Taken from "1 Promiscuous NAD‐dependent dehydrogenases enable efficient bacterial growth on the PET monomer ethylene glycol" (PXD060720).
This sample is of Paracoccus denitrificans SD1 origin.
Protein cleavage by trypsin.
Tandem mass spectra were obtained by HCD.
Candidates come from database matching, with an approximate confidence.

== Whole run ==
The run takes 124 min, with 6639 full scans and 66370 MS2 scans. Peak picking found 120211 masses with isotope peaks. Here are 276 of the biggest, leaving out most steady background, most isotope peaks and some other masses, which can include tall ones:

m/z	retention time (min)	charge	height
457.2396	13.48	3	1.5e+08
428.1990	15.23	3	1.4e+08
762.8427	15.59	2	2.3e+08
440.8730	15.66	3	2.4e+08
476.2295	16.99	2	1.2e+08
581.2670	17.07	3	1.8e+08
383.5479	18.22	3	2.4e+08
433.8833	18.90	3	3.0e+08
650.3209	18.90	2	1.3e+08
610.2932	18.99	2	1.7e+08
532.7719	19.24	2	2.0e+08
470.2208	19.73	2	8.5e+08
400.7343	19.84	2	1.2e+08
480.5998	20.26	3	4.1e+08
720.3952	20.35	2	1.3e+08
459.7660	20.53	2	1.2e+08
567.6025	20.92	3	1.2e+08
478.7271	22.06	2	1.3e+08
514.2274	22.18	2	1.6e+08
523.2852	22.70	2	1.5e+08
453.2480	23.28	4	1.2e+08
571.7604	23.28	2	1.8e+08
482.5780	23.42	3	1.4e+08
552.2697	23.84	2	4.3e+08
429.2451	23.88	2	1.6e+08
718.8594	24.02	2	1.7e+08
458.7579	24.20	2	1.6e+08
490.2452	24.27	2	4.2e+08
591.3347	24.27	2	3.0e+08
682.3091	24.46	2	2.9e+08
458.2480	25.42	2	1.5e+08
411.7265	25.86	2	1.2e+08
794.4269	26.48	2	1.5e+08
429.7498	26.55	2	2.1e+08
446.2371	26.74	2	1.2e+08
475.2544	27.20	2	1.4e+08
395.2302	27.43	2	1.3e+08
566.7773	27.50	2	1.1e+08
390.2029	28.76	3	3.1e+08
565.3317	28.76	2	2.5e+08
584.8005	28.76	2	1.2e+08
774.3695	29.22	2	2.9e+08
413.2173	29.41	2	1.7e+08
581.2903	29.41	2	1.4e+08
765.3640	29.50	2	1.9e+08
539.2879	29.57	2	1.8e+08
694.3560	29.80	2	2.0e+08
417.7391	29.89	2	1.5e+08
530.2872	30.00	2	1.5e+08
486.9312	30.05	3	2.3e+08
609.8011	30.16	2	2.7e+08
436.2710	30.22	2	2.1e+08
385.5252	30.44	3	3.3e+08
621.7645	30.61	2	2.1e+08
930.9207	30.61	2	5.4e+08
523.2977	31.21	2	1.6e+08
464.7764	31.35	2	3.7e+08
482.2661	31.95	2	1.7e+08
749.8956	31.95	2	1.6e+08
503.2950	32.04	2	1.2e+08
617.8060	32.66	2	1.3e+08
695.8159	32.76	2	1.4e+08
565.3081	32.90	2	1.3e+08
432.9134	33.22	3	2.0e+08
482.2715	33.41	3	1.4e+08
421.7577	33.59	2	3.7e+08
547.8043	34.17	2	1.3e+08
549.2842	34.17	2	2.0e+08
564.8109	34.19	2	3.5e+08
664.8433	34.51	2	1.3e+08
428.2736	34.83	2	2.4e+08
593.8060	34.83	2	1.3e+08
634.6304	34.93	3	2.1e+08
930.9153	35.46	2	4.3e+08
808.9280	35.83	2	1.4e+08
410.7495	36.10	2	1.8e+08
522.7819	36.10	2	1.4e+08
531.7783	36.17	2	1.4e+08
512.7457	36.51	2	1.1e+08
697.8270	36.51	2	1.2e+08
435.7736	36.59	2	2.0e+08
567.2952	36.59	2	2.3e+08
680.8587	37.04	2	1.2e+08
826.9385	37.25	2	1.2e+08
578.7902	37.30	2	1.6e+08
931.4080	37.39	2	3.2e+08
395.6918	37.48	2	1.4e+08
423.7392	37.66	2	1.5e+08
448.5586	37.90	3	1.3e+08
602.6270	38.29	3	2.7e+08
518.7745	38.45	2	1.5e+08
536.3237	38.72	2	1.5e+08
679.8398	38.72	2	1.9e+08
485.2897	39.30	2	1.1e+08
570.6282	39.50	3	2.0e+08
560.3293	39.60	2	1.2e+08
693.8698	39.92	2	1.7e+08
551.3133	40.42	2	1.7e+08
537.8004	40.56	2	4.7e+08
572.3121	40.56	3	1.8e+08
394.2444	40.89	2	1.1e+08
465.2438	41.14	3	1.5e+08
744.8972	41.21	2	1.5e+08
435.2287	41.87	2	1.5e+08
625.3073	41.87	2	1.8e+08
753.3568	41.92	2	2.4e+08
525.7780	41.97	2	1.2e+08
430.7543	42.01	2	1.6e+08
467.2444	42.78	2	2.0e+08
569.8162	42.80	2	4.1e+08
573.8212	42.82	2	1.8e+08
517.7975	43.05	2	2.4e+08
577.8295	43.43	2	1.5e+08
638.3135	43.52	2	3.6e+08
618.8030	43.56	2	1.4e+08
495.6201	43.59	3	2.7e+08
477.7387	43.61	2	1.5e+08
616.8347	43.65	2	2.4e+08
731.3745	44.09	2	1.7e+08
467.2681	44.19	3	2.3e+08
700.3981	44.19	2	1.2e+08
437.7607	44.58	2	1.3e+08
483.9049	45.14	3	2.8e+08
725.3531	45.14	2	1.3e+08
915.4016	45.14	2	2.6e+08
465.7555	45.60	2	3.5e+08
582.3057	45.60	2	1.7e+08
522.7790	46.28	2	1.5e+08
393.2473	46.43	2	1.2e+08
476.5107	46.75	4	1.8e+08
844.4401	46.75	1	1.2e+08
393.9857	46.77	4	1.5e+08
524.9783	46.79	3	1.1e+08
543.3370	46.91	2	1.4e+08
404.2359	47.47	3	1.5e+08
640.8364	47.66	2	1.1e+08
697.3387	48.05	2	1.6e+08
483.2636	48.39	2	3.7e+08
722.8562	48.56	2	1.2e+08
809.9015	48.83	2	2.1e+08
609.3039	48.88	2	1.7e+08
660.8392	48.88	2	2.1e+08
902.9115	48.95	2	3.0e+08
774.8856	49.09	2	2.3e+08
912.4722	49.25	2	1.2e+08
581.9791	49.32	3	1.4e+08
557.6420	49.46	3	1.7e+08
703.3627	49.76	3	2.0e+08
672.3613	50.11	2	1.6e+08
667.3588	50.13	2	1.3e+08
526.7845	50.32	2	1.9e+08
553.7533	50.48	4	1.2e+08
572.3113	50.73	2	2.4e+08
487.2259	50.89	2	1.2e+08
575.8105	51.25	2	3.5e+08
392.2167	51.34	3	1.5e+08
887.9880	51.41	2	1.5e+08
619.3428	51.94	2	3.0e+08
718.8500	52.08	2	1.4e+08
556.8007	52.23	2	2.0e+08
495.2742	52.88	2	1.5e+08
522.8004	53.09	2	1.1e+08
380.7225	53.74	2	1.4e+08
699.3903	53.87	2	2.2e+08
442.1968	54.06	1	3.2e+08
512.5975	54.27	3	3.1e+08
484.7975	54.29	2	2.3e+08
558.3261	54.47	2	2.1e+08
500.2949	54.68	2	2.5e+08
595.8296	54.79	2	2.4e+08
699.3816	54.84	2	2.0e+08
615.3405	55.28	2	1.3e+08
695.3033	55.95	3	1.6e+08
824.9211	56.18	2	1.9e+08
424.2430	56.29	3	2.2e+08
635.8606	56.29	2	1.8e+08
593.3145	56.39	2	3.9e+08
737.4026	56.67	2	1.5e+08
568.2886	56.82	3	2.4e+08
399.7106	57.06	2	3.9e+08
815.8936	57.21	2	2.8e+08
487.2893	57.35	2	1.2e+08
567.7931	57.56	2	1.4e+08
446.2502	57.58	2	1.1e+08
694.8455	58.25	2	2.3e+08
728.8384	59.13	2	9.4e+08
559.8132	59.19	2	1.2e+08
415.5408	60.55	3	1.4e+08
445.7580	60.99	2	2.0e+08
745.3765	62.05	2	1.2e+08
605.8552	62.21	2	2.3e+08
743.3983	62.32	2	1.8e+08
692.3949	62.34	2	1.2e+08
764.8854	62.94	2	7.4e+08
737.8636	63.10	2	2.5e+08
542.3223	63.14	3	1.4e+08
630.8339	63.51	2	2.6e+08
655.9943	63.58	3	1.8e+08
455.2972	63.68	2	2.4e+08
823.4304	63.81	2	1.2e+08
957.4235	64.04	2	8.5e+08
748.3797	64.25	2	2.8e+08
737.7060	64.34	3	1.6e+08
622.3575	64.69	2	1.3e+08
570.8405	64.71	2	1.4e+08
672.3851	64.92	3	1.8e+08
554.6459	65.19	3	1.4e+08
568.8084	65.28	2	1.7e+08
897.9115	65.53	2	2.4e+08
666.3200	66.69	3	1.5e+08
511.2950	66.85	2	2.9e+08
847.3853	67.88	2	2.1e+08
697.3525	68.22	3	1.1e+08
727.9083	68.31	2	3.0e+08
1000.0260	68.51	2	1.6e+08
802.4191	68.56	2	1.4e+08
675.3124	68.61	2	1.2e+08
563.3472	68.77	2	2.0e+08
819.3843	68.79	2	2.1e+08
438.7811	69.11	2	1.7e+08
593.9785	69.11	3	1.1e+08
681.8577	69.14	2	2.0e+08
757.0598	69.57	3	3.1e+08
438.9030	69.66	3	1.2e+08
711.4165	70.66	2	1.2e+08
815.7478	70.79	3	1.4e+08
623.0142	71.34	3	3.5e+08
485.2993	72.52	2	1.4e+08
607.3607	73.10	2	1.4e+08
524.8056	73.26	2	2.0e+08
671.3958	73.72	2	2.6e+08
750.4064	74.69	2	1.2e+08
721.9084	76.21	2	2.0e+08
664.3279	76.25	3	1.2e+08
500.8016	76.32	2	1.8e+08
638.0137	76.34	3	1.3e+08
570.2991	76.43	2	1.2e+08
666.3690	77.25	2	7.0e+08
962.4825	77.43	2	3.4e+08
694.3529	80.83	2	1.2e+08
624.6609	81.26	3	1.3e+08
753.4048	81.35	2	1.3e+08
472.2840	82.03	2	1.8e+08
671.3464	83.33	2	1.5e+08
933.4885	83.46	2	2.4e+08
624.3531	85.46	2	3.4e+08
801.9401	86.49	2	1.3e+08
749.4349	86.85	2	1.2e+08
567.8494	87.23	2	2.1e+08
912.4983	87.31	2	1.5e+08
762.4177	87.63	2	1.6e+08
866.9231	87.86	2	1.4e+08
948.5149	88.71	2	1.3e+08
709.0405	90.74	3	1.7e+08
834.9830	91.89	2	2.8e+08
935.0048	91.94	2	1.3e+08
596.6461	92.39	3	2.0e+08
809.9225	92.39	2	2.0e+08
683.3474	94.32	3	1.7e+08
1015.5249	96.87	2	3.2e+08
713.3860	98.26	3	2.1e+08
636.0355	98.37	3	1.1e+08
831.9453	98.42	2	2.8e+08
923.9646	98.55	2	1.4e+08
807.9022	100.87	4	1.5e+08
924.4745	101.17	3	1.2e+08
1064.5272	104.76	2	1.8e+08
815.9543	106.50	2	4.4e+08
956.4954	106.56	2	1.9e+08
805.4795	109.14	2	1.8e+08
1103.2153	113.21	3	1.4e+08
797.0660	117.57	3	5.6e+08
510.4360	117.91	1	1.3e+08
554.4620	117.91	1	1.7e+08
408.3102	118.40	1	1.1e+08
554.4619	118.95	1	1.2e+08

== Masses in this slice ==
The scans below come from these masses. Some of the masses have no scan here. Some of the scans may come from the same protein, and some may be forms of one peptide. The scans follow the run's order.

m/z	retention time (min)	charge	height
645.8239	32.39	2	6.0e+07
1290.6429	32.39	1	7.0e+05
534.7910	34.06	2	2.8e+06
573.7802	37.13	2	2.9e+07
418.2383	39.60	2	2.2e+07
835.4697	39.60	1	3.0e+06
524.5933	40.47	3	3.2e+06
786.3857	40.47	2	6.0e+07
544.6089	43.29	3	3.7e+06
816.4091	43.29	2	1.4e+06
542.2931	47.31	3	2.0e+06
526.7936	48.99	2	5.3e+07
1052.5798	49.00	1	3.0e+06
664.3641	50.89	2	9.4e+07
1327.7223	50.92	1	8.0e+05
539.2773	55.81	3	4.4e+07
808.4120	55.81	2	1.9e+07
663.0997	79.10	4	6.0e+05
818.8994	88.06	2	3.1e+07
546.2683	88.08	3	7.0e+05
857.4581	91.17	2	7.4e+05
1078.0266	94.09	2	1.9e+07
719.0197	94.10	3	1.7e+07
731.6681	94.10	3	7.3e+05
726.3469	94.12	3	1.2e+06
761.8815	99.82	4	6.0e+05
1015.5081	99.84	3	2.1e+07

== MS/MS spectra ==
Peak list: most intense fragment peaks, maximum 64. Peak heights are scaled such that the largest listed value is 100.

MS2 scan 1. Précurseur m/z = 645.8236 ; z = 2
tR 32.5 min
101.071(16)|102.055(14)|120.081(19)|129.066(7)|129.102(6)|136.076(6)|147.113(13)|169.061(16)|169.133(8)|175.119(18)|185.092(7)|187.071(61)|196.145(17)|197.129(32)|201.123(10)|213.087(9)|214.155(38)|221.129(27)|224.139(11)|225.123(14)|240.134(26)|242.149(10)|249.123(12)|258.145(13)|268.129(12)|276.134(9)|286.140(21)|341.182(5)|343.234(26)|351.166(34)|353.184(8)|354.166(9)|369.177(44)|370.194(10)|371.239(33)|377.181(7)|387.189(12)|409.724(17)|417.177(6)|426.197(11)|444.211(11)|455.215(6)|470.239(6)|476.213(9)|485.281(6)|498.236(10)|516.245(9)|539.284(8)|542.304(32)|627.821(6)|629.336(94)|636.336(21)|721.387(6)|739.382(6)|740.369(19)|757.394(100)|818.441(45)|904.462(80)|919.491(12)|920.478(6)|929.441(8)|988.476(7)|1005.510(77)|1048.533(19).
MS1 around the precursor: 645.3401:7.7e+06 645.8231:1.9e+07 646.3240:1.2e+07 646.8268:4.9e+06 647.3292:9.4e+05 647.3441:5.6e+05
Annotated peaks: y7 757.39; y6 629.34; y8 904.46; y9 1005.51; b2 187.07; b4-H2O 369.18; y3 371.24; y5 542.30; int PV 197.13; int TF-CO 221.13; b3 286.14; y7-NH3 740.37; immonium F 120.08; y1 175.12; immonium Q 101.07; b2-H2O 169.06; a1 102.06; a3 258.15; b4 387.19; int TF 249.12; b3-H2O 268.13; int VT 201.12; y7-H2O^2+ 370.19; b5-H2O 516.25; int FQ 276.13; int PV-CO 169.13; y9-NH3 988.48; int TFQ 377.18; y7-H2O 739.38; y4 485.28
Top candidate: EGVTFQSGNPVR
Match probability: 0.99
Alternatives: none
Likely interfering peptide: QIETPSYQPVK/2 at m/z 645.34, with y1 147.11; b2 242.15; y3 343.23; y6 721.39; y7 818.44; y8 919.49; y9 1048.53

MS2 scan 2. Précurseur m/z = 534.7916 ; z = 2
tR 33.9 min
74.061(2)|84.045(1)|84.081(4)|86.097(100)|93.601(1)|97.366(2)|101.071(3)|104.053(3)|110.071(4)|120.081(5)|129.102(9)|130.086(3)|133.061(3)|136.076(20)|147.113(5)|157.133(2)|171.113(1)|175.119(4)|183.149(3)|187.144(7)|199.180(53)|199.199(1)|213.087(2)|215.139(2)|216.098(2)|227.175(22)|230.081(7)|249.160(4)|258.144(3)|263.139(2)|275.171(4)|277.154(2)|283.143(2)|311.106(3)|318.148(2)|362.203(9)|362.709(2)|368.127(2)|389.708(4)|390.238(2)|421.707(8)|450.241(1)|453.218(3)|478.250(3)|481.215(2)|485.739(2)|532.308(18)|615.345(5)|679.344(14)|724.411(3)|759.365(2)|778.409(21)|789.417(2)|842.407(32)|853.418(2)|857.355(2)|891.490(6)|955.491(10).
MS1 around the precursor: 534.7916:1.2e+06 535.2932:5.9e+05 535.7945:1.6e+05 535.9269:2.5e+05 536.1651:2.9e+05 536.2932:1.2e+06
Annotated peaks: immonium L/I 86.10; a2 199.18; y7 842.41; b2 227.18; y7-CH4SO 778.41; immonium Y 136.08; y5 532.31; y6 679.34; y8 955.49; y1-H2O 129.10; y3 362.20; y7^2+ 421.71; y8-CH4SO 891.49; y6-CH4SO 615.35; y1 147.11; y7-CH4SO^2+ 389.71; int LY-CO 249.16; immonium K-NH3 84.08; y2 275.17; immonium M 104.05; y2-NH3 258.14; y8^2+ 478.25; y1-NH3 130.09; immonium Q 101.07; int YM(+15.99) 311.11; b3 390.24; int LYM(+15.99)G 481.22; int M(+15.99)GL 318.15; int SQ 216.10; int LY 277.15; int YM(+15.99)G 368.13; int GL 171.11; immonium Q-NH3 84.05
Top candidate: ILYM(+15.99)GLSQK
Match probability: 0.99
Alternatives: none

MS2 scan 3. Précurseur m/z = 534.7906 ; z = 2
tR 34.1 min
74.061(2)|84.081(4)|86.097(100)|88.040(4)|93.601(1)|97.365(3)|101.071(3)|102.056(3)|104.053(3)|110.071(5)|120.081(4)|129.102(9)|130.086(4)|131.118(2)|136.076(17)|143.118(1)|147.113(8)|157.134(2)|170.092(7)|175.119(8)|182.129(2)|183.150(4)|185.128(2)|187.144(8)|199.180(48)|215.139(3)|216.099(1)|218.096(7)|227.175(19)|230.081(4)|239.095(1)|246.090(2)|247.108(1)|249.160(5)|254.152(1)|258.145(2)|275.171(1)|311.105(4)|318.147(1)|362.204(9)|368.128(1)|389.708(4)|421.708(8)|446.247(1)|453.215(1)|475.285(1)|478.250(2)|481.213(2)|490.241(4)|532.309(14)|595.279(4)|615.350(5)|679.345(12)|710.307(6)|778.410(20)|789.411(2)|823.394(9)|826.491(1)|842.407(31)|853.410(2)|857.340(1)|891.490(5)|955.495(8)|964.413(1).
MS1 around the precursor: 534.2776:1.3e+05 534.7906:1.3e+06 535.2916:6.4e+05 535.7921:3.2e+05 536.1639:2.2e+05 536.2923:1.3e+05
Same precursor as scan 2 and at about the same time. Shared peaks include scan 2's y2, y3, y5, y6, y7, y7^2+, y8 and y8^2+.
Annotated peaks: immonium L/I 86.10; a2 199.18; y7 842.41; y7-CH4SO 778.41; b2 227.18; immonium Y 136.08; y5 532.31; y6 679.35; y3 362.20; y1-H2O 129.10; y8 955.50; y7^2+ 421.71; y1 147.11; y6-CH4SO 615.35; y8-CH4SO 891.49; y7-CH4SO^2+ 389.71; y1-NH3 130.09; immonium K-NH3 84.08; int YM(+15.99) 311.11; immonium Q 101.07; immonium M 104.05; y8^2+ 478.25; y2-NH3 258.15; int LYM(+15.99)G 481.21; int YM(+15.99)G 368.13; y4 475.29; int M(+15.99)GL 318.15; y2 275.17; y8-CH4SO^2+ 446.25; int SQ 216.10
Top candidate: ILYM(+15.99)GLSQK
Match probability: 0.99
Alternatives: none

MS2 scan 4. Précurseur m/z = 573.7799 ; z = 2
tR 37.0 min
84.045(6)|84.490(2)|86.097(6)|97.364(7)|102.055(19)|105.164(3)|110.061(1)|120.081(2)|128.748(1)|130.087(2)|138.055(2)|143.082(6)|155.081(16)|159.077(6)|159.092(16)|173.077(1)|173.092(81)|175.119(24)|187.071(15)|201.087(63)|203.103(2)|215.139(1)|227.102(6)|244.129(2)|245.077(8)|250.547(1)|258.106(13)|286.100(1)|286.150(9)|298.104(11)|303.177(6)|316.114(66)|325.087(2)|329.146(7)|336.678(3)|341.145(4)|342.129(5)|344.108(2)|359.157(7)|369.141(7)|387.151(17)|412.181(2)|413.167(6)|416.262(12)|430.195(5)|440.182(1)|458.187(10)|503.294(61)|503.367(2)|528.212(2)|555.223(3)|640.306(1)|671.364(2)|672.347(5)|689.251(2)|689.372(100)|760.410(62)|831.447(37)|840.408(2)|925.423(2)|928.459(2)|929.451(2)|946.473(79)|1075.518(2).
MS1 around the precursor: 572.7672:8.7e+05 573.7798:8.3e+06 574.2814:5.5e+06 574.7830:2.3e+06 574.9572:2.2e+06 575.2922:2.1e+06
Annotated peaks: y5 689.37; a2 173.09; y8 946.47; b3 316.11; b2 201.09; y6 760.41; y4 503.29; y7 831.45; y1 175.12; immonium E 102.06; b4 387.15; immonium W 159.09; int DA 187.07; y3 416.26; b3-H2O 298.10; b5 458.19; y2-NH3 286.15; int ED 245.08; b4-H2O 369.14; a4 359.16; int DA-CO 159.08; y2 303.18; int AA 143.08; immonium E-H2O 84.05; immonium L/I 86.10; y5-NH3 672.35; a5 430.20; y5-NH3^2+ 336.68; y8-H2O 928.46; y8-NH3 929.45; y5-H2O 671.36; y9 1075.52; b5-H2O 440.18
Top candidate: AEDAAWSLQR
Match probability: 0.99
Alternatives: none

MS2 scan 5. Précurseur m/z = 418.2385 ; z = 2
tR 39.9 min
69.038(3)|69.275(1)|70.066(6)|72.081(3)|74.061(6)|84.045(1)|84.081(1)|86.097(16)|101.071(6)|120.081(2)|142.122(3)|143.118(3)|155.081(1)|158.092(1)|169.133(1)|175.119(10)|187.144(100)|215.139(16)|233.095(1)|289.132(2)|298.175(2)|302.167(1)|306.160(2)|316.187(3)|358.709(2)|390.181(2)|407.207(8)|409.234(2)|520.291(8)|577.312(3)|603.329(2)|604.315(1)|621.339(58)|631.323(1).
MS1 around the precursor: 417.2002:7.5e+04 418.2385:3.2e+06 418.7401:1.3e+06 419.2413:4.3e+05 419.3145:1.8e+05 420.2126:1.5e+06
Annotated peaks: a2 187.14; y5 621.34; b2 215.14; immonium L/I 86.10; y1 175.12; y4 520.29; y3 407.21; a1 74.06; b3 316.19; y3-NH3 390.18; prec-H2O^2+ 409.23; y2 306.16; y6-H2O^2+ 358.71; y5-H2O 603.33; b3-H2O 298.18; y2-NH3 289.13; y1-NH3 158.09; y5-NH3 604.32; int TM 233.10; y5-H2O^2+ 302.17
Top candidate: TITLTMR
Match probability: 0.99
Alternatives: none

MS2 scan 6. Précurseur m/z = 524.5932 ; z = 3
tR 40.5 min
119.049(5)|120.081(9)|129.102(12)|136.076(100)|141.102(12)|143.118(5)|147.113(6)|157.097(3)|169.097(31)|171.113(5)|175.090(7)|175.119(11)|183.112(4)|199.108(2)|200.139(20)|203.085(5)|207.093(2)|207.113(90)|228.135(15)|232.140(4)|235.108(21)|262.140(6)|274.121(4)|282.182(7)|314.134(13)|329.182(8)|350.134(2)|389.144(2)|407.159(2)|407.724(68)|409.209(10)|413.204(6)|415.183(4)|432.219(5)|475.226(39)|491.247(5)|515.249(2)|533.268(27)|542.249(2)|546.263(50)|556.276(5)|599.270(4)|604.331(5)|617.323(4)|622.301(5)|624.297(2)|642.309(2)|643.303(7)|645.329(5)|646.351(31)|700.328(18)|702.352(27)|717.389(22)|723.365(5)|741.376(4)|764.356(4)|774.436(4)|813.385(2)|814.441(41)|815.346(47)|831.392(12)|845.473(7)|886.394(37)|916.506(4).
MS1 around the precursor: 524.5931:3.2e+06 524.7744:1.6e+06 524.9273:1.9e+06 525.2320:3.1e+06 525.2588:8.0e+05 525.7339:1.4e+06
Annotated peaks: y5 546.26; y4 475.23; y7 702.35; a2 200.14; b2 228.14; int PTD 314.13; y8 831.39; y1 175.12; b4-NH3 409.21; b3 329.18; int PTDV 413.20; y6 645.33; y12^2+ 622.30; b7-H2O 723.37; int PTDVEG 599.27; b7 741.38; int TPTD 415.18; int PTDVE 542.25; b6 642.31; b6-H2O 624.30; y8-H2O 813.39
Top candidate: NLTPTDVEGVAGNER
Match probability: 0.99
Alternatives: none
Likely interfering peptide: YADGSFFDK/2 at m/z 525.23, with y1 147.11; b2 235.11; y2 262.14; b3 350.13; b4 407.16; y4 556.28; y5 643.30; y6 700.33; y8 886.39

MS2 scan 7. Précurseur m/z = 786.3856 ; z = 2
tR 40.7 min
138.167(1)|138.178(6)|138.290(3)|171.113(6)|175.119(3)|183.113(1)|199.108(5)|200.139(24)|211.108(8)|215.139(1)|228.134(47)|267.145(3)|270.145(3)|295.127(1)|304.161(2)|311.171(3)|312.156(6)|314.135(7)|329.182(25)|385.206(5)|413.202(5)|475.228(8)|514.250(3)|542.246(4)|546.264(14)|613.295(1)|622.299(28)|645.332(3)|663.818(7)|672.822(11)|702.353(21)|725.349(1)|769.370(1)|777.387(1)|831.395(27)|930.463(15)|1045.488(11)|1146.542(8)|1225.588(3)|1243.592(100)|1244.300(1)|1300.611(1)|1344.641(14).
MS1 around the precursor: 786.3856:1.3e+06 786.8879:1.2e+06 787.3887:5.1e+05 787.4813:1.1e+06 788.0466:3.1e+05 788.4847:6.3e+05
Same neutral mass as scan 6, at another charge and at about the same time. Shared peaks include scan 6's b3, y1, y4, y5, y6, y7, y8 and y12^2+.
Annotated peaks: y12 1243.59; b2 228.13; y12^2+ 622.30; y8 831.40; b3 329.18; a2 200.14; y7 702.35; y9 930.46; y5 546.26; y13 1344.64; y10 1045.49; y13^2+ 672.82; b2-NH3 211.11; y11 1146.54; y4 475.23; int PTD 314.14; y13-H2O^2+ 663.82; int VA 171.11; b3-NH3 312.16; int TP 199.11; int VEGV 385.21; int PTDV 413.20; int PTDVE 542.25; y6 645.33; b3-H2O 311.17; y1 175.12; y12-H2O 1225.59; y2 304.16; prec-H2O^2+ 777.39; y12-H2O^2+ 613.30; int LT 215.14
Top candidate: NLTPTDVEGVAGNER
Match probability: 0.99
Alternatives: none

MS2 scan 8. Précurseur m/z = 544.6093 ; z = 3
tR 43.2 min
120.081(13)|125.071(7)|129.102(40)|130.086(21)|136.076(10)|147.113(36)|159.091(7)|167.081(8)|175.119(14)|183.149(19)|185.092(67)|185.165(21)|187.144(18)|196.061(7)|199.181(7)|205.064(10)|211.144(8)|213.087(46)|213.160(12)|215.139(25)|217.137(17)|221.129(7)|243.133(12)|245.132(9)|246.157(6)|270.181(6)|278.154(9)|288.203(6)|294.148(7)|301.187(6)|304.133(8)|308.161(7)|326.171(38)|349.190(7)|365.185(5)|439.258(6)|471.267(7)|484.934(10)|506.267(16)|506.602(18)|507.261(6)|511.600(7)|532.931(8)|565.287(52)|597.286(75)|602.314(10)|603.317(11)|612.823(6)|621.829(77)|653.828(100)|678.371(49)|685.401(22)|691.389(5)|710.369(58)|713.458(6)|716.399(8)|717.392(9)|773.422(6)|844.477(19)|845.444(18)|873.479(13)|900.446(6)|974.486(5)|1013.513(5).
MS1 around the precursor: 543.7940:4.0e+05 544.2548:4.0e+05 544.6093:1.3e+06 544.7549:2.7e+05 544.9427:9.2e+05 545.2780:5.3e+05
Annotated peaks: y11^2+ 653.83; y11-CH4SO^2+ 621.83; y10^2+ 597.29; a2 185.09; y12^2+ 710.37; y10-CH4SO^2+ 565.29; y12-CH4SO^2+ 678.37; b2 213.09; y1-H2O 129.10; b3 326.17; y1 147.11; y1-NH3 130.09; y13^3+ isotope 506.60; y13^3+ 506.27; y2 278.15; y3 349.19; b3-H2O 308.16; b4 439.26
Top candidate: DPLLSRPEM(+15.99)VEAMK
Match probability: 0.70
Alternatives: DPLLSRPEMVEAM(+15.99)K (confidence 0.20)

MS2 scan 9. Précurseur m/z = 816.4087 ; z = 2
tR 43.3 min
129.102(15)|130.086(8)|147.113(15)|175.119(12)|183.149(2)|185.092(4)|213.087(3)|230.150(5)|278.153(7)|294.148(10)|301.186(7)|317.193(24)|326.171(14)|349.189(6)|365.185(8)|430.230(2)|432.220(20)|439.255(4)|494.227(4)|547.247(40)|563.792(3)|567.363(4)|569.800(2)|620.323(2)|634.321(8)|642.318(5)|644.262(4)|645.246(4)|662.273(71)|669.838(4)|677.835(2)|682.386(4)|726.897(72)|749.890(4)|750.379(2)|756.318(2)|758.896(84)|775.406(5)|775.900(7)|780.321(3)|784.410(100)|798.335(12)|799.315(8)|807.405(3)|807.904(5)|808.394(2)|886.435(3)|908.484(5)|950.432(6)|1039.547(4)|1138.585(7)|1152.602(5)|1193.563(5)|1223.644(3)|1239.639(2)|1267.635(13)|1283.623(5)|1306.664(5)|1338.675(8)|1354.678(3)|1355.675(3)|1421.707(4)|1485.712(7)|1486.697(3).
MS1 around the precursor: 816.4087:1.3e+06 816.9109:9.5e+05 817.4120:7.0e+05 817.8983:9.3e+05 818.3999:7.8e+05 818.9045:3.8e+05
Annotated peaks: prec-CH4SO^2+ 784.41; y13^2+ 758.90; y13-CH4SO^2+ 726.90; y1 147.11; y1-H2O 129.10; b3 326.17; b11 1267.64; y2 294.15; y1-NH3 130.09; y3 365.19; b12 1338.68; b11^2+ 634.32; b13 1485.71; y3-CH4SO 301.19; b10 1138.59; y8 950.43; y2-CH4SO 230.15; y10 1193.56; prec-NH3^2+ 807.90; b8 908.48; b6 682.39; b12^2+ 669.84; y13-H2O^2+ 749.89; b13-CH4SO 1421.71; a2 185.09; int PLLSR 567.36; y4 494.23; b4 439.26; y8-CH4SO 886.44; prec-H2O^2+ 807.41; b2 213.09; b10^2+ 569.80; y13-NH3^2+ 750.38; a11 1239.64; y4-CH4SO 430.23
Top candidate: DPLLSRPEMVEAM(+15.99)K
Match probability: 0.99
Alternatives: none

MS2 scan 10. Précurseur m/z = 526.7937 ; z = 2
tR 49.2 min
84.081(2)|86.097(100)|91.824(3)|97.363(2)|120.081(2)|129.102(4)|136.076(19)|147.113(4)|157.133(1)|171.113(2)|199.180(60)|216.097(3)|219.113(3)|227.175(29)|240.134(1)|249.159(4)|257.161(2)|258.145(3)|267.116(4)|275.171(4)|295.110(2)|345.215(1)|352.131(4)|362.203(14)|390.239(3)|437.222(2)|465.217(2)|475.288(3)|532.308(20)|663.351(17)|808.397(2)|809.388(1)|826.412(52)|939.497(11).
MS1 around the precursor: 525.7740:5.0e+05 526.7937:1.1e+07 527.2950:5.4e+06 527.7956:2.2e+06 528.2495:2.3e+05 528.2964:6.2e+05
Against scan 3, the neutral mass is about 15.99 Da lighter. Recurring here: scan 3's b2, y1, y2, y3, y4 and y5. Shifted by that mass: scan 3's y6 to 663.35, y7 to 826.41, y8 to 939.50.
Annotated peaks: immonium L/I 86.10; a2 199.18; y7 826.41; b2 227.18; y5 532.31; immonium Y 136.08; y6 663.35; y3 362.20; y8 939.50; y2 275.17; y1-H2O 129.10; int YM-CO 267.12; int YMG 352.13; y1 147.11; b3 390.24; int SQ 216.10; y2-NH3 258.15; y4 475.29; y2-H2O 257.16; int GL 171.11; immonium K-NH3 84.08; int YM 295.11; y7-H2O 808.40; int LYMG 465.22; y7-NH3 809.39
Top candidate: ILYMGLSQK
Match probability: 0.99
Alternatives: none

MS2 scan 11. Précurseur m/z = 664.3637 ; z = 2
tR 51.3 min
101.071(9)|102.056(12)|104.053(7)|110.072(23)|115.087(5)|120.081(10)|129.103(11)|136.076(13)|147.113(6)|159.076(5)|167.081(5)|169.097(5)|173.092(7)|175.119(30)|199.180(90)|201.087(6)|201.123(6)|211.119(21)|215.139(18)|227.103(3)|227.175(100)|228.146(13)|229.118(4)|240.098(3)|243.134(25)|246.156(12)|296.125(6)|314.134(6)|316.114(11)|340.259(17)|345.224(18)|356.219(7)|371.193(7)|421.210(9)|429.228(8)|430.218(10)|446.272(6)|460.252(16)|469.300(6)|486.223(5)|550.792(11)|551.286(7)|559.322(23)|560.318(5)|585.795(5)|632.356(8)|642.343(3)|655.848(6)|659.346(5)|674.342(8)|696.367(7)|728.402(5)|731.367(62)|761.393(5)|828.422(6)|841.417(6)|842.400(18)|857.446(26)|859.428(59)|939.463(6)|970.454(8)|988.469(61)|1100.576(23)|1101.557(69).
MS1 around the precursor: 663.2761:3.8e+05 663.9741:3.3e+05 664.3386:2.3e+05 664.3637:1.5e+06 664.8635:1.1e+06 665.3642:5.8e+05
Annotated peaks: b2 227.18; a2 199.18; y10 1101.56; y7 731.37; y9 988.47; y8 859.43; y1 175.12; int LE 243.13; y5 559.32; y3 345.22; int LE-CO 215.14; y8-NH3 842.40; b3 340.26; y4 460.25; y2-H2O 228.15; y2 246.16; immonium E 102.06; y8^2+ 430.22; immonium Q 101.07; y8-H2O^2+ 421.21; y6 674.34; y9-H2O 970.45; int LLE 356.22; int LEQ 371.19; y10^2+ 551.29; prec-NH3^2+ 655.85; b4 469.30; y8-H2O 841.42; y9-NH3^2+ 486.22
Top candidate: LLLEQGDVDVAR
Match probability: 0.99
Alternatives: none

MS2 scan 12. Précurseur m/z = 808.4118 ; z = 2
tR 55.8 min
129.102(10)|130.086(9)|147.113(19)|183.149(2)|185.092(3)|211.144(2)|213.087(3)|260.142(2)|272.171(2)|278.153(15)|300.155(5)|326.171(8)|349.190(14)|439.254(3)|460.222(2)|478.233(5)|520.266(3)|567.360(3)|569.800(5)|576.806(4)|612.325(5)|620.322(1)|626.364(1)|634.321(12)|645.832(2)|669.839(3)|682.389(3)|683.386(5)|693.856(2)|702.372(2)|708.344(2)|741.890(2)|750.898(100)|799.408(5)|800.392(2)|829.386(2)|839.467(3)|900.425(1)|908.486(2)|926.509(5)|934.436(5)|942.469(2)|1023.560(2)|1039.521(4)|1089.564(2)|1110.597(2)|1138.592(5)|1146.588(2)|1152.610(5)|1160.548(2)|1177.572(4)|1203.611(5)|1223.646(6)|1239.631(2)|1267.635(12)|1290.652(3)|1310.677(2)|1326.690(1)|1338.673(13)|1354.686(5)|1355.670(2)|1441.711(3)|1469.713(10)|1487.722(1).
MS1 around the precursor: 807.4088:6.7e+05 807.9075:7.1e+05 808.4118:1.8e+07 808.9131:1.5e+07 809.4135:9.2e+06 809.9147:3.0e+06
Relative to scan 9, the neutral mass is about 15.99 Da lighter. The peaks in common include that scan's b8, b10, b10^2+, b11, b11^2+, b12, b12^2+ and y1. Moved by the same mass: that scan's b13 to 1469.71, y2 to 278.15, y3 to 349.19, y4 to 478.23, y8 to 934.44.
Annotated peaks: y13^2+ 750.90; y1 147.11; y2 278.15; y3 349.19; b12 1338.67; b11 1267.64; b11^2+ 634.32; y1-H2O 129.10; b13 1469.71; y1-NH3 130.09; b3 326.17; y4 478.23; b10 1138.59; int VEA 300.16; y8 934.44; b10^2+ 569.80; prec-H2O^2+ 799.41; y10 1177.57; b9 1039.52; a13 1441.71; b12^2+ 669.84; b4 439.25; y11 1290.65; b9^2+ 520.27; b6 682.39; int PLLSR 567.36; a2 185.09; b2 213.09; y12-NH3^2+ 693.86; b8 908.49; y2-H2O 260.14; y6 708.34; int PL 211.14; a12 1310.68; y13-H2O^2+ 741.89; y12^2+ 702.37; a10 1110.60; y4-H2O 460.22; y10-NH3 1160.55; int PL-CO 183.15; y11^2+ 645.83
Top candidate: DPLLSRPEMVEAMK
Match probability: 0.99
Alternatives: none

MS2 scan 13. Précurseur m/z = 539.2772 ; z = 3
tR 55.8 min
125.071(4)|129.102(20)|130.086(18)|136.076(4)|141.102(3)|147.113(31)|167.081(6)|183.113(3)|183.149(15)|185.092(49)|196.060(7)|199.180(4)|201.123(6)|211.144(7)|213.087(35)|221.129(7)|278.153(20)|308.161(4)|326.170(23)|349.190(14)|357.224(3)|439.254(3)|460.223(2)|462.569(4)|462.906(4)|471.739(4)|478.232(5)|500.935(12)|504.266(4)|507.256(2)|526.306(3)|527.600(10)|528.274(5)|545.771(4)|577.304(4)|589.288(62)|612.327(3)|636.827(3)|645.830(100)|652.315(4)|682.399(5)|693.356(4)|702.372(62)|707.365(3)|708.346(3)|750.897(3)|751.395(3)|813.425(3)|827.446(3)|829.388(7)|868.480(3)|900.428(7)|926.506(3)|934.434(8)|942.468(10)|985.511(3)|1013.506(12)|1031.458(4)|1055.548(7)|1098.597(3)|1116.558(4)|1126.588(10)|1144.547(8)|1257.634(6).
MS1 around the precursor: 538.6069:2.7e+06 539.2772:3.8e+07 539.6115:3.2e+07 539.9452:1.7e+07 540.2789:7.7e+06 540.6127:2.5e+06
Same neutral mass as scan 12, at another charge and at about the same time. Recurring here: scan 12's y2, y3, y4, y6, y8, y11^2+, y12^2+ and y13^2+.
Annotated peaks: y11^2+ 645.83; y12^2+ 702.37; y10^2+ 589.29; a2 185.09; b2 213.09; y1 147.11; b3 326.17; y1-H2O 129.10; y2 278.15; y1-NH3 130.09; int PL-CO 183.15; y3 349.19; y13^3+ 500.94; y8 934.43; int PL 211.14; int LS 201.12; y4 478.23; y9^2+ 545.77; y5 577.30; b3-H2O 308.16; int LSR 357.22; y13^2+ isotope 751.40; y13^2+ 750.90; int LS-H2O 183.11; b4 439.25; y6 708.35; y11-H2O^2+ 636.83; y4-H2O 460.22
Top candidate: DPLLSRPEMVEAMK
Match probability: 0.99
Alternatives: none

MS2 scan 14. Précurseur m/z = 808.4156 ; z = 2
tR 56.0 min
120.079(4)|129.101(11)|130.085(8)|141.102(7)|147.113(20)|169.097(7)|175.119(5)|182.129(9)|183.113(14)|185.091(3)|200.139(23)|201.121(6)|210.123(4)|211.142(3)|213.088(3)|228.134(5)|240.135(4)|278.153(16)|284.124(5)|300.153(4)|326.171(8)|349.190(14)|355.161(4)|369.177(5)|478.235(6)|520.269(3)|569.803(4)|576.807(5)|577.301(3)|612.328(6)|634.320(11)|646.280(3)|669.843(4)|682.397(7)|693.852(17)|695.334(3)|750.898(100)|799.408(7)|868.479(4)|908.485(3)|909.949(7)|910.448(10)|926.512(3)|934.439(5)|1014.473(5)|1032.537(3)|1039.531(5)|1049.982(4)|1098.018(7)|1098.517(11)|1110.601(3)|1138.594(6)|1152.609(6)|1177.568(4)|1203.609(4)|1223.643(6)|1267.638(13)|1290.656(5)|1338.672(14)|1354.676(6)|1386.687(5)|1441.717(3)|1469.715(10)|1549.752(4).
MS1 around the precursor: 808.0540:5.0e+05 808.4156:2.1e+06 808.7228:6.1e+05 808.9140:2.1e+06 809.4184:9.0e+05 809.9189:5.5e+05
The same neutral mass as scan 13, at another charge and at about the same time. Recurring here: scan 13's b3, y1, y2, y3, y4, y5, y8 and y13^2+.
Annotated peaks: y13^2+ 750.90; y1 147.11; y12-NH3^2+ 693.85; y2 278.15; y3 349.19; b12 1338.67; b11 1267.64; b11^2+ 634.32; y1-H2O 129.10; b13 1469.72; y1-NH3 130.09; b3 326.17; b6 682.40; prec-H2O^2+ 799.41; b10 1138.59; y4 478.24; b9 1039.53; y8 934.44; y11 1290.66; b10^2+ 569.80; b12^2+ 669.84; y10 1177.57; b2 213.09; b9^2+ 520.27; a13 1441.72; y5 577.30; a2 185.09; a10 1110.60; b8 908.49
Top candidate: DPLLSRPEMVEAMK
Match probability: 0.99
Alternatives: none

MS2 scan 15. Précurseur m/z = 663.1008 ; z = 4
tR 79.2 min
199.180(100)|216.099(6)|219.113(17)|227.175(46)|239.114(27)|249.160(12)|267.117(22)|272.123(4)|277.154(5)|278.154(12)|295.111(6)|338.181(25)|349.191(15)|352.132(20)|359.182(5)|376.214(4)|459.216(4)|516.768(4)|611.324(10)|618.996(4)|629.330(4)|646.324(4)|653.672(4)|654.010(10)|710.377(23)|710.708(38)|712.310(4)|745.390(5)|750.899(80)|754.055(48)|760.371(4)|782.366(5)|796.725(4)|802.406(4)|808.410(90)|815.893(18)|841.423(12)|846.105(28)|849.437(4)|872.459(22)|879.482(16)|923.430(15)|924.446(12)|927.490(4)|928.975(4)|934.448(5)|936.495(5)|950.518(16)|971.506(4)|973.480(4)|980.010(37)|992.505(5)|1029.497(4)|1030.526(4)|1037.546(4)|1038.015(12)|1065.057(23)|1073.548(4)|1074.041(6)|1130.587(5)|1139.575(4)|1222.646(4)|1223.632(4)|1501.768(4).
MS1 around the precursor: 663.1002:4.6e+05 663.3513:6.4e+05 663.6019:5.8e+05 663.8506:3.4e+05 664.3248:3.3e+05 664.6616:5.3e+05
Compared with scan 14, the neutral mass is about 1033.56 Da heavier. Recurring here: scan 14's y2, y3, y8 and y13^2+.
Annotated peaks: a2 199.18; y14^2+ 808.41; y13^2+ 750.90; y20^3+ 754.06; b2 227.18; y19^3+ isotope 710.71; y17^2+ 980.01; y22^3+ 846.11; y19^2+ 1065.06; y19^3+ 710.38; y15^2+ 872.46; int YM-CO 267.12; int YMG 352.13; y3 349.19; y2 278.15; int LY-CO 249.16; int YM 295.11; int SQ 216.10; y20^2+ 1130.59; y8 934.45; y16^2+ 936.50; int LY 277.15; y8-NH3^2+ 459.22; y16-H2O^2+ 927.49; y17^3+ 653.67; y17-NH3^2+ 971.51
Top candidate: ILYMGLSQKDPLLSRPEMVEAMK
Match probability: 0.99
Alternatives: none

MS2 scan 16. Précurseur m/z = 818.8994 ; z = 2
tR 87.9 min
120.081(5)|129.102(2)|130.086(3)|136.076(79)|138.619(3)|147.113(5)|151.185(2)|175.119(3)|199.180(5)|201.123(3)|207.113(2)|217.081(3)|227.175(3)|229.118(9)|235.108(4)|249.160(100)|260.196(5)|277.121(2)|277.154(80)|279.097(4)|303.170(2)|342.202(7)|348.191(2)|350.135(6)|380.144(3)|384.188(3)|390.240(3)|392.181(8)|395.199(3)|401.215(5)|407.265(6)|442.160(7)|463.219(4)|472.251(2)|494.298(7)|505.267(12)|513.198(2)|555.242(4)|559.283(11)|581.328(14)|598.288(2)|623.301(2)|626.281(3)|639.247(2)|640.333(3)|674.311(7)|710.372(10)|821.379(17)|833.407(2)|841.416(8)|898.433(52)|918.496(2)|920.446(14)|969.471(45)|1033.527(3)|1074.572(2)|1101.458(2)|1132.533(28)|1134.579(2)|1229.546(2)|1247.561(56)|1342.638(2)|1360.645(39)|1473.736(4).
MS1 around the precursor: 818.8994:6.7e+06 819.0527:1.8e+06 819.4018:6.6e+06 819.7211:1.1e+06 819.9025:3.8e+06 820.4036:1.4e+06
Annotated peaks: a2 249.16; b2 277.15; immonium Y 136.08; y11 1247.56; y8 898.43; y9 969.47; y12 1360.65; y10 1132.53; y5 581.33; b4 505.27; y6 710.37; int ID 229.12; y7 841.42; int IDY 392.18; int LID 342.20; y4 494.30; y3 407.27; int DYA 350.14; y1 147.11; int LI-CO 199.18; y2 260.20; immonium F 120.08; int DY 279.10; int YA 235.11; int IDYA 463.22; y13 1473.74; int ES 217.08; int ID-CO 201.12; int LI 227.18; b3 390.24; y1-NH3 130.09; y11-H2O 1229.55; y12-H2O 1342.64; int YA-CO 207.11; int SFL 348.19; y1-H2O 129.10
Top candidate: YLIDYAGMESSFLK
Match probability: 0.99
Alternatives: none

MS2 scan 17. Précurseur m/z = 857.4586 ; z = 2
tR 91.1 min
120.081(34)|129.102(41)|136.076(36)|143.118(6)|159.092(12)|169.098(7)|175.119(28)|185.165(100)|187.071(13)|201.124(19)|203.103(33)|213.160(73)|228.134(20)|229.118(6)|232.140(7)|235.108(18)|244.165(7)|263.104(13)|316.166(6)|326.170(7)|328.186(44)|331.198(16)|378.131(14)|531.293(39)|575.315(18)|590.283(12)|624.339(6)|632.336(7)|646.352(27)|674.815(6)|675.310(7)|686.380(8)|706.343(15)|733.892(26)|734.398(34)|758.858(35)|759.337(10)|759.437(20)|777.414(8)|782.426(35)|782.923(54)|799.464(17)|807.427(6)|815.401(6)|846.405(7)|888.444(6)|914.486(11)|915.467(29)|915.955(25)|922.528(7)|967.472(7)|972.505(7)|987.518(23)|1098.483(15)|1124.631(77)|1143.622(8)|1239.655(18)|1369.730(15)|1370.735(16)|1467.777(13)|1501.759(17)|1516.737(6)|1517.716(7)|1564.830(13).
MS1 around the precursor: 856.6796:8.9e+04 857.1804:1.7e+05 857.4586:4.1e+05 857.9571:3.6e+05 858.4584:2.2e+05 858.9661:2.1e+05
Annotated peaks: a2 185.17; y11 1124.63; b2 213.16; b3 328.19; y8-NH3 782.43; immonium F 120.08; y2 203.10; y12 1239.66; y14 1501.76; y8 799.46; y3 331.20; int DFD 378.13; b5 590.28; y9 914.49; y7 686.38; int DPL 326.17; int PLDLNA 624.34
Top candidate: LVDFDPLDLNAGIKPS
Match probability: 0.99
Alternatives: none

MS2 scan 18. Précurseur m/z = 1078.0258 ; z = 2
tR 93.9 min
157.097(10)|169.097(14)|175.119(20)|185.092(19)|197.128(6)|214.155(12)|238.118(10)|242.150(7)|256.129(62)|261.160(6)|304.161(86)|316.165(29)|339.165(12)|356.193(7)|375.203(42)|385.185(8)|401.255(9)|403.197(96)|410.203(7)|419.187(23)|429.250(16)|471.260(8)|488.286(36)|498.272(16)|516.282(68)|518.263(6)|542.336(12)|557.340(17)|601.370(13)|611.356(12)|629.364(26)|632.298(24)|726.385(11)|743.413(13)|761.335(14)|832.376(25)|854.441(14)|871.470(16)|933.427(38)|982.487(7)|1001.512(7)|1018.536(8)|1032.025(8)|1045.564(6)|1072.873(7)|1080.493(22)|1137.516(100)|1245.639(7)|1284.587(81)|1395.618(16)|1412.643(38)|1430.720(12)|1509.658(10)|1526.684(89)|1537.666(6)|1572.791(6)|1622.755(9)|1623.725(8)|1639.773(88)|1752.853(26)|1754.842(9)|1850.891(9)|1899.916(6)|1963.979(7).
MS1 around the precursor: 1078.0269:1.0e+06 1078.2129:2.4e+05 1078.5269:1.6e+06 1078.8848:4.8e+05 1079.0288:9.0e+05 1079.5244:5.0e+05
Annotated peaks: y10 1137.52; b4 403.20; y13 1526.68; y14 1639.77; y2 304.16; y11 1284.59; b5 516.28; b3 256.13; a4 375.20; y12 1412.64; y8 933.43; a5 488.29; int PAF 316.17; b6 629.36; y15 1752.85; y7 832.38; y5 632.30; y3 419.19; y9 1080.49; y1 175.12; b2 185.09; y12-NH3 1395.62; b8 871.47; int PAFI 429.25; b5-H2O 498.27; y6 761.34; int PA 169.10; b8-NH3 854.44; a6 601.37; b7 743.41; b6-H2O 611.36; int PAFIL 542.34; b7-NH3 726.39; y13-NH3 1509.66; b3-H2O 238.12; a2 157.10; y14-NH3 1622.76; b4-H2O 385.19; b9 1018.54; b9-NH3 1001.51; int LNQ 356.19; int FI 261.16; y16 1899.92
Top candidate: SPAFILNQFGFTAENVDER
Match probability: 0.99
Alternatives: none

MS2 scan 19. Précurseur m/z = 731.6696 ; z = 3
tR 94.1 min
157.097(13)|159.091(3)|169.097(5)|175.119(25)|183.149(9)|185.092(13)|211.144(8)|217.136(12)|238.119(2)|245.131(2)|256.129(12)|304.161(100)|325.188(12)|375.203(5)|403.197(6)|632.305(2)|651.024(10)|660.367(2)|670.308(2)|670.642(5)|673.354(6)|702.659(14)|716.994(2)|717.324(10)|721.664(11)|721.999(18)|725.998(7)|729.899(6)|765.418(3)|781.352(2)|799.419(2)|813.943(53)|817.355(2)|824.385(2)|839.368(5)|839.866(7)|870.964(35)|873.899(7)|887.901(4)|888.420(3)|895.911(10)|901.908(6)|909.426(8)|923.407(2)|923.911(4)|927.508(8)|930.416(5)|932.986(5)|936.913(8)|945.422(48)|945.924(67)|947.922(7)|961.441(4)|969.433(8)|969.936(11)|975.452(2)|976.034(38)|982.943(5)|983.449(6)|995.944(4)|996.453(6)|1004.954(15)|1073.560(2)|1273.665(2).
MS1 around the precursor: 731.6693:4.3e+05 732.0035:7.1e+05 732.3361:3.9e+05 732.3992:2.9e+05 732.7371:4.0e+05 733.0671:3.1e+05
Annotated peaks: none made
Top candidate: not identified

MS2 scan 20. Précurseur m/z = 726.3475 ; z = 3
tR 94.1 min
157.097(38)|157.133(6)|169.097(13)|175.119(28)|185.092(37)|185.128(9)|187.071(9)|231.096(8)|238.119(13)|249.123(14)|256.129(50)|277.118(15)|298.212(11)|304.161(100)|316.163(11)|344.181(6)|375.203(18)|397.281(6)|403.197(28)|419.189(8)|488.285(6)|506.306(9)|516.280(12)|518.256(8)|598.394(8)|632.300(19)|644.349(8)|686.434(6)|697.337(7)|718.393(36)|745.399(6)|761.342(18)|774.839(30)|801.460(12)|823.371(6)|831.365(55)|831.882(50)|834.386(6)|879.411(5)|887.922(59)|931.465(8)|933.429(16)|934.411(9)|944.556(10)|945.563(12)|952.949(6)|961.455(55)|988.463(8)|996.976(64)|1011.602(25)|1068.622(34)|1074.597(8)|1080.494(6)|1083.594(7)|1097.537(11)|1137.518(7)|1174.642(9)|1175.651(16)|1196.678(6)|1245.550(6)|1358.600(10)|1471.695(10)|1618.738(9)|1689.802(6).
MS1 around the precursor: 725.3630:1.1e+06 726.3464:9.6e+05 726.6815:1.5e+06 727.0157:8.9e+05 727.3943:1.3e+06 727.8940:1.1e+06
Annotated peaks: none made
Top candidate: no reliable match

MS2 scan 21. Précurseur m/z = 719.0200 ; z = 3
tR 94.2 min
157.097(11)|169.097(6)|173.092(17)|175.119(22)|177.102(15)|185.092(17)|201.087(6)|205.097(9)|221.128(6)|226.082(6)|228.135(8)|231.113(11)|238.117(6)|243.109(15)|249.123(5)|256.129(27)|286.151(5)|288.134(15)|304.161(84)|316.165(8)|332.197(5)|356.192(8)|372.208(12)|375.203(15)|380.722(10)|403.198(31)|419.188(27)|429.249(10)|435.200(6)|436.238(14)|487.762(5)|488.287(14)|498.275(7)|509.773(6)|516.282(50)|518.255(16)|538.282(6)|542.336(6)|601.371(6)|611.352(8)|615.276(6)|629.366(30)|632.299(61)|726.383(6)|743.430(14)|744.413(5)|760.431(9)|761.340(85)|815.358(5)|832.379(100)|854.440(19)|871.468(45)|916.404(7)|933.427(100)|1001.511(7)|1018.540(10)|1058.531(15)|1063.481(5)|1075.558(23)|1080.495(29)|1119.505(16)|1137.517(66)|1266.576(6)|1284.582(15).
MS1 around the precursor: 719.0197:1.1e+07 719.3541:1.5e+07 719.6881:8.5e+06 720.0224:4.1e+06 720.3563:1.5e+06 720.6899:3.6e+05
The same neutral mass as scan 18, at another charge and at about the same time. The peaks in common include scan 18's y3, y5, y6, y7, y8, y9, y10 and y11.
Annotated peaks: y8 933.43; y7 832.38; y6 761.34; y2 304.16; y10 1137.52; y5 632.30; b5 516.28; b8 871.47; b4 403.20; b6 629.37; y9 1080.50; b3 256.13; y3 419.19; b10 1075.56; y1 175.12; b8-NH3 854.44; int TA 173.09; b2 185.09; y4 518.26; y10-H2O 1119.51; b10-NH3 1058.53; a4 375.20; int NQ 243.11; y11 1284.58; int FG-CO 177.10; a5 488.29; a2 157.10; int FT-H2O 231.11; b9 1018.54; int PAFI 429.25; int FG 205.10; int PAF 316.17; a3 228.14; int LNQ 356.19; b6-H2O 611.35; y8-NH3 916.40; b5-H2O 498.28; b9-NH3 1001.51; int PA 169.10; int AE 201.09; y5-NH3 615.28; b3-H2O 238.12; int FT-CO 221.13; y11-H2O 1266.58; int PAFIL 542.34; a6 601.37; b7-NH3 726.38; y7-NH3 815.36; y2-H2O 286.15; int AFI 332.20; int FT 249.12
Top candidate: SPAFILNQFGFTAENVDER
Match probability: 0.98
Alternatives: none

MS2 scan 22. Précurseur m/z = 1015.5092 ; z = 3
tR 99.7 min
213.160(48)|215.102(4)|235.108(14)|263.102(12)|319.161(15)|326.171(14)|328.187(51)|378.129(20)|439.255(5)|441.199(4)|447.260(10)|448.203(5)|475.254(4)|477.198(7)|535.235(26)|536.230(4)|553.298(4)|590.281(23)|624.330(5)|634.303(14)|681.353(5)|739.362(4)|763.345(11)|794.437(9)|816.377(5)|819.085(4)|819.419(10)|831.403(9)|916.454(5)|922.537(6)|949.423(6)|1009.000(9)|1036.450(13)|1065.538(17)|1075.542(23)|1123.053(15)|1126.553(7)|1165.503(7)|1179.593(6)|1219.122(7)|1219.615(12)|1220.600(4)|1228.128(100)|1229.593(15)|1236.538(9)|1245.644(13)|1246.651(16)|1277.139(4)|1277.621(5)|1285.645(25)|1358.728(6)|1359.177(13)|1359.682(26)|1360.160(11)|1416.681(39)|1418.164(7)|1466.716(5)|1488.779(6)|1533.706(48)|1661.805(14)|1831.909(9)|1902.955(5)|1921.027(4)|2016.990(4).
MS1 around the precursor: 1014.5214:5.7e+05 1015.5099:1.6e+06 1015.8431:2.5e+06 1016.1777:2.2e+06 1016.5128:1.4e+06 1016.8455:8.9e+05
Relative to scan 17, the neutral mass is about 1330.60 Da heavier. Shared peaks include that scan's b2, b3 and b5. Moved by the same mass: scan 17's y2 to 1533.71 (y14 here), y3 to 1661.81 (y15 here), y7 to 2016.99 (y19 here).
Annotated peaks: y23^2+ 1228.13; b3 328.19; b2 213.16; y14 1533.71; y26^2+ 1416.68; y25^2+ isotope 1359.68; y5 535.24; y24^2+ 1285.65; b5 590.28; int DFD 378.13; y20^2+ 1065.54; b23-H2O^2+ 1246.65; y3 319.16; y21^2+ 1123.05; y15 1661.81; int DPL 326.17; y6 634.30; int DF-CO 235.11; y25^2+ 1359.18; y9 1036.45; int DF 263.10; y23-NH3^2+ 1219.62; y7 763.35; a4 447.26; y11 1236.54; y19^2+ 1009.00; y15^2+ 831.40; y17 1831.91; y10 1165.50; int VDFD 477.20; y23-H2O^2+ 1219.12; y8 949.42; y22^2+ 1179.59; y4 448.20; int PLDLNA 624.33; int PLDL 439.26; y18 1902.96; y17^2+ 916.45; b4 475.25; int DPLD 441.20; int PLDLN 553.30; y19 2016.99; int VD 215.10
Top candidate: LVDFDPLDLNAGIKPSLAESWEVSEDGK
Match probability: 0.99
Alternatives: none

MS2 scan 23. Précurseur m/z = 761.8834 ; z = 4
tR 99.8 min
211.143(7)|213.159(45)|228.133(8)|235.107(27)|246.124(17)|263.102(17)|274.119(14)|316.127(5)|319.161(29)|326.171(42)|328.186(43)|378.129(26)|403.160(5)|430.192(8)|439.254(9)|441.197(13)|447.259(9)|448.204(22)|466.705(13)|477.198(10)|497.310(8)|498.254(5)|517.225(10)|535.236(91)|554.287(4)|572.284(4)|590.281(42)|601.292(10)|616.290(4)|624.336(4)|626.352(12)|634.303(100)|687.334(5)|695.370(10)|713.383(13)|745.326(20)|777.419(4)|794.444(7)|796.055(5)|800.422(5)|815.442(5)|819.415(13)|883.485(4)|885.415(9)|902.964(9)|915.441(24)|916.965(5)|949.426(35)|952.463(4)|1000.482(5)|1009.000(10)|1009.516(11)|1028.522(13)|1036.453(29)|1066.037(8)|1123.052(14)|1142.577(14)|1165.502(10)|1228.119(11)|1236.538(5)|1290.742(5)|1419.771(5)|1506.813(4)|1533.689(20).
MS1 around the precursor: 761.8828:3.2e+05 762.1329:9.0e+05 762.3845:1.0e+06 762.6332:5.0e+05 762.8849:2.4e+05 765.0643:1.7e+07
Same neutral mass as scan 22, in a different charge state and at about the same time. Shared peaks include that scan's y6, y8, y9, y10, y11, y19^2+, y21^2+ and y23^2+.
Annotated peaks: y6 634.30; y5 535.24; b2 213.16; b3 328.19; int DPL 326.17; b5 590.28; y8 949.43; y3 319.16; y9 1036.45; int DF-CO 235.11; int DFD 378.13; b8 915.44; y4 448.20; int DF 263.10; int SW-CO 246.12; int SW 274.12; b10 1142.58; y21^2+ 1123.05; y8-NH3^2+ 466.71; int DPLD 441.20; b9 1028.52; y23^2+ 1228.12; y5-H2O 517.23; y19^2+ 1009.00; y10 1165.50; int VDFD 477.20; int PLDL 439.25; y4-H2O 430.19; int LN 228.13; int PL 211.14; y11 1236.54; int PSLAE 498.25; int ESW 403.16; int WE 316.13; b7 800.42; b6 687.33; y19-NH3^2+ 1000.48; y6-H2O 616.29; int PLDLNA 624.34
Top candidate: LVDFDPLDLNAGIKPSLAESWEVSEDGK
Match probability: 0.99
Alternatives: none

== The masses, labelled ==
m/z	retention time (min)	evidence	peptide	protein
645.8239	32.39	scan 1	EGVTFQSGNPVR	Extracellular solute-binding protein, family 5 (A1B1F9)
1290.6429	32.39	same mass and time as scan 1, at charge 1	EGVTFQSGNPVR	Extracellular solute-binding protein, family 5 (A1B1F9)
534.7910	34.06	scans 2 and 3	ILYM(+15.99)GLSQK	Extracellular solute-binding protein, family 5 (A1B1F9)
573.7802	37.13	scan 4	AEDAAWSLQR	Extracellular solute-binding protein, family 5 (A1B1F9)
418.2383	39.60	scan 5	TITLTMR	Extracellular solute-binding protein, family 5 (A1B1F9)
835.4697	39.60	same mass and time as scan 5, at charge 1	TITLTMR	Extracellular solute-binding protein, family 5 (A1B1F9)
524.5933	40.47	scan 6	NLTPTDVEGVAGNER	Extracellular solute-binding protein, family 5 (A1B1F9)
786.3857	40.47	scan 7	NLTPTDVEGVAGNER	Extracellular solute-binding protein, family 5 (A1B1F9)
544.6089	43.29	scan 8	DPLLSRPEM(+15.99)VEAMK (site uncertain)	Extracellular solute-binding protein, family 5 (A1B1F9)
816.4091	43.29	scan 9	DPLLSRPEMVEAM(+15.99)K	Extracellular solute-binding protein, family 5 (A1B1F9)
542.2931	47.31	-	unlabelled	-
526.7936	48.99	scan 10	ILYMGLSQK	Extracellular solute-binding protein, family 5 (A1B1F9)
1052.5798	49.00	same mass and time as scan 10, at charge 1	ILYMGLSQK	Extracellular solute-binding protein, family 5 (A1B1F9)
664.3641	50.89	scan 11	LLLEQGDVDVAR	Extracellular solute-binding protein, family 5 (A1B1F9)
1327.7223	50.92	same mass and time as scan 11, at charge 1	LLLEQGDVDVAR	Extracellular solute-binding protein, family 5 (A1B1F9)
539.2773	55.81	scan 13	DPLLSRPEMVEAMK	Extracellular solute-binding protein, family 5 (A1B1F9)
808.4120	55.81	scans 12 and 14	DPLLSRPEMVEAMK	Extracellular solute-binding protein, family 5 (A1B1F9)
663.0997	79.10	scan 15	ILYMGLSQKDPLLSRPEMVEAMK	Extracellular solute-binding protein, family 5 (A1B1F9)
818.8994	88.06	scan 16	YLIDYAGMESSFLK	Extracellular solute-binding protein, family 5 (A1B1F9)
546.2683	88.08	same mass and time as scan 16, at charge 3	YLIDYAGMESSFLK	Extracellular solute-binding protein, family 5 (A1B1F9)
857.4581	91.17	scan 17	LVDFDPLDLNAGIKPS	Extracellular solute-binding protein, family 5 (A1B1F9)
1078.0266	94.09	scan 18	SPAFILNQFGFTAENVDER	Extracellular solute-binding protein, family 5 (A1B1F9)
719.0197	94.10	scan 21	SPAFILNQFGFTAENVDER	Extracellular solute-binding protein, family 5 (A1B1F9)
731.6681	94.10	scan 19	unlabelled	-
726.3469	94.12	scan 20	unlabelled	-
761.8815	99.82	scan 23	LVDFDPLDLNAGIKPSLAESWEVSEDGK	Extracellular solute-binding protein, family 5 (A1B1F9)
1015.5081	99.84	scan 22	LVDFDPLDLNAGIKPSLAESWEVSEDGK	Extracellular solute-binding protein, family 5 (A1B1F9)

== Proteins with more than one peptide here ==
- Scans 1, 2, 3, 4, 5, 6, 7, 8, 9, 10, 11, 12, 13, 14, 15, 16, 17, 18, 21, 22 and 23: 12 peptides of Extracellular solute-binding protein, family 5 (Pden_1248, A1B1F9). These scans cover residues 71-127, 134-152, 256-282 and 293-329 of its 537 residues.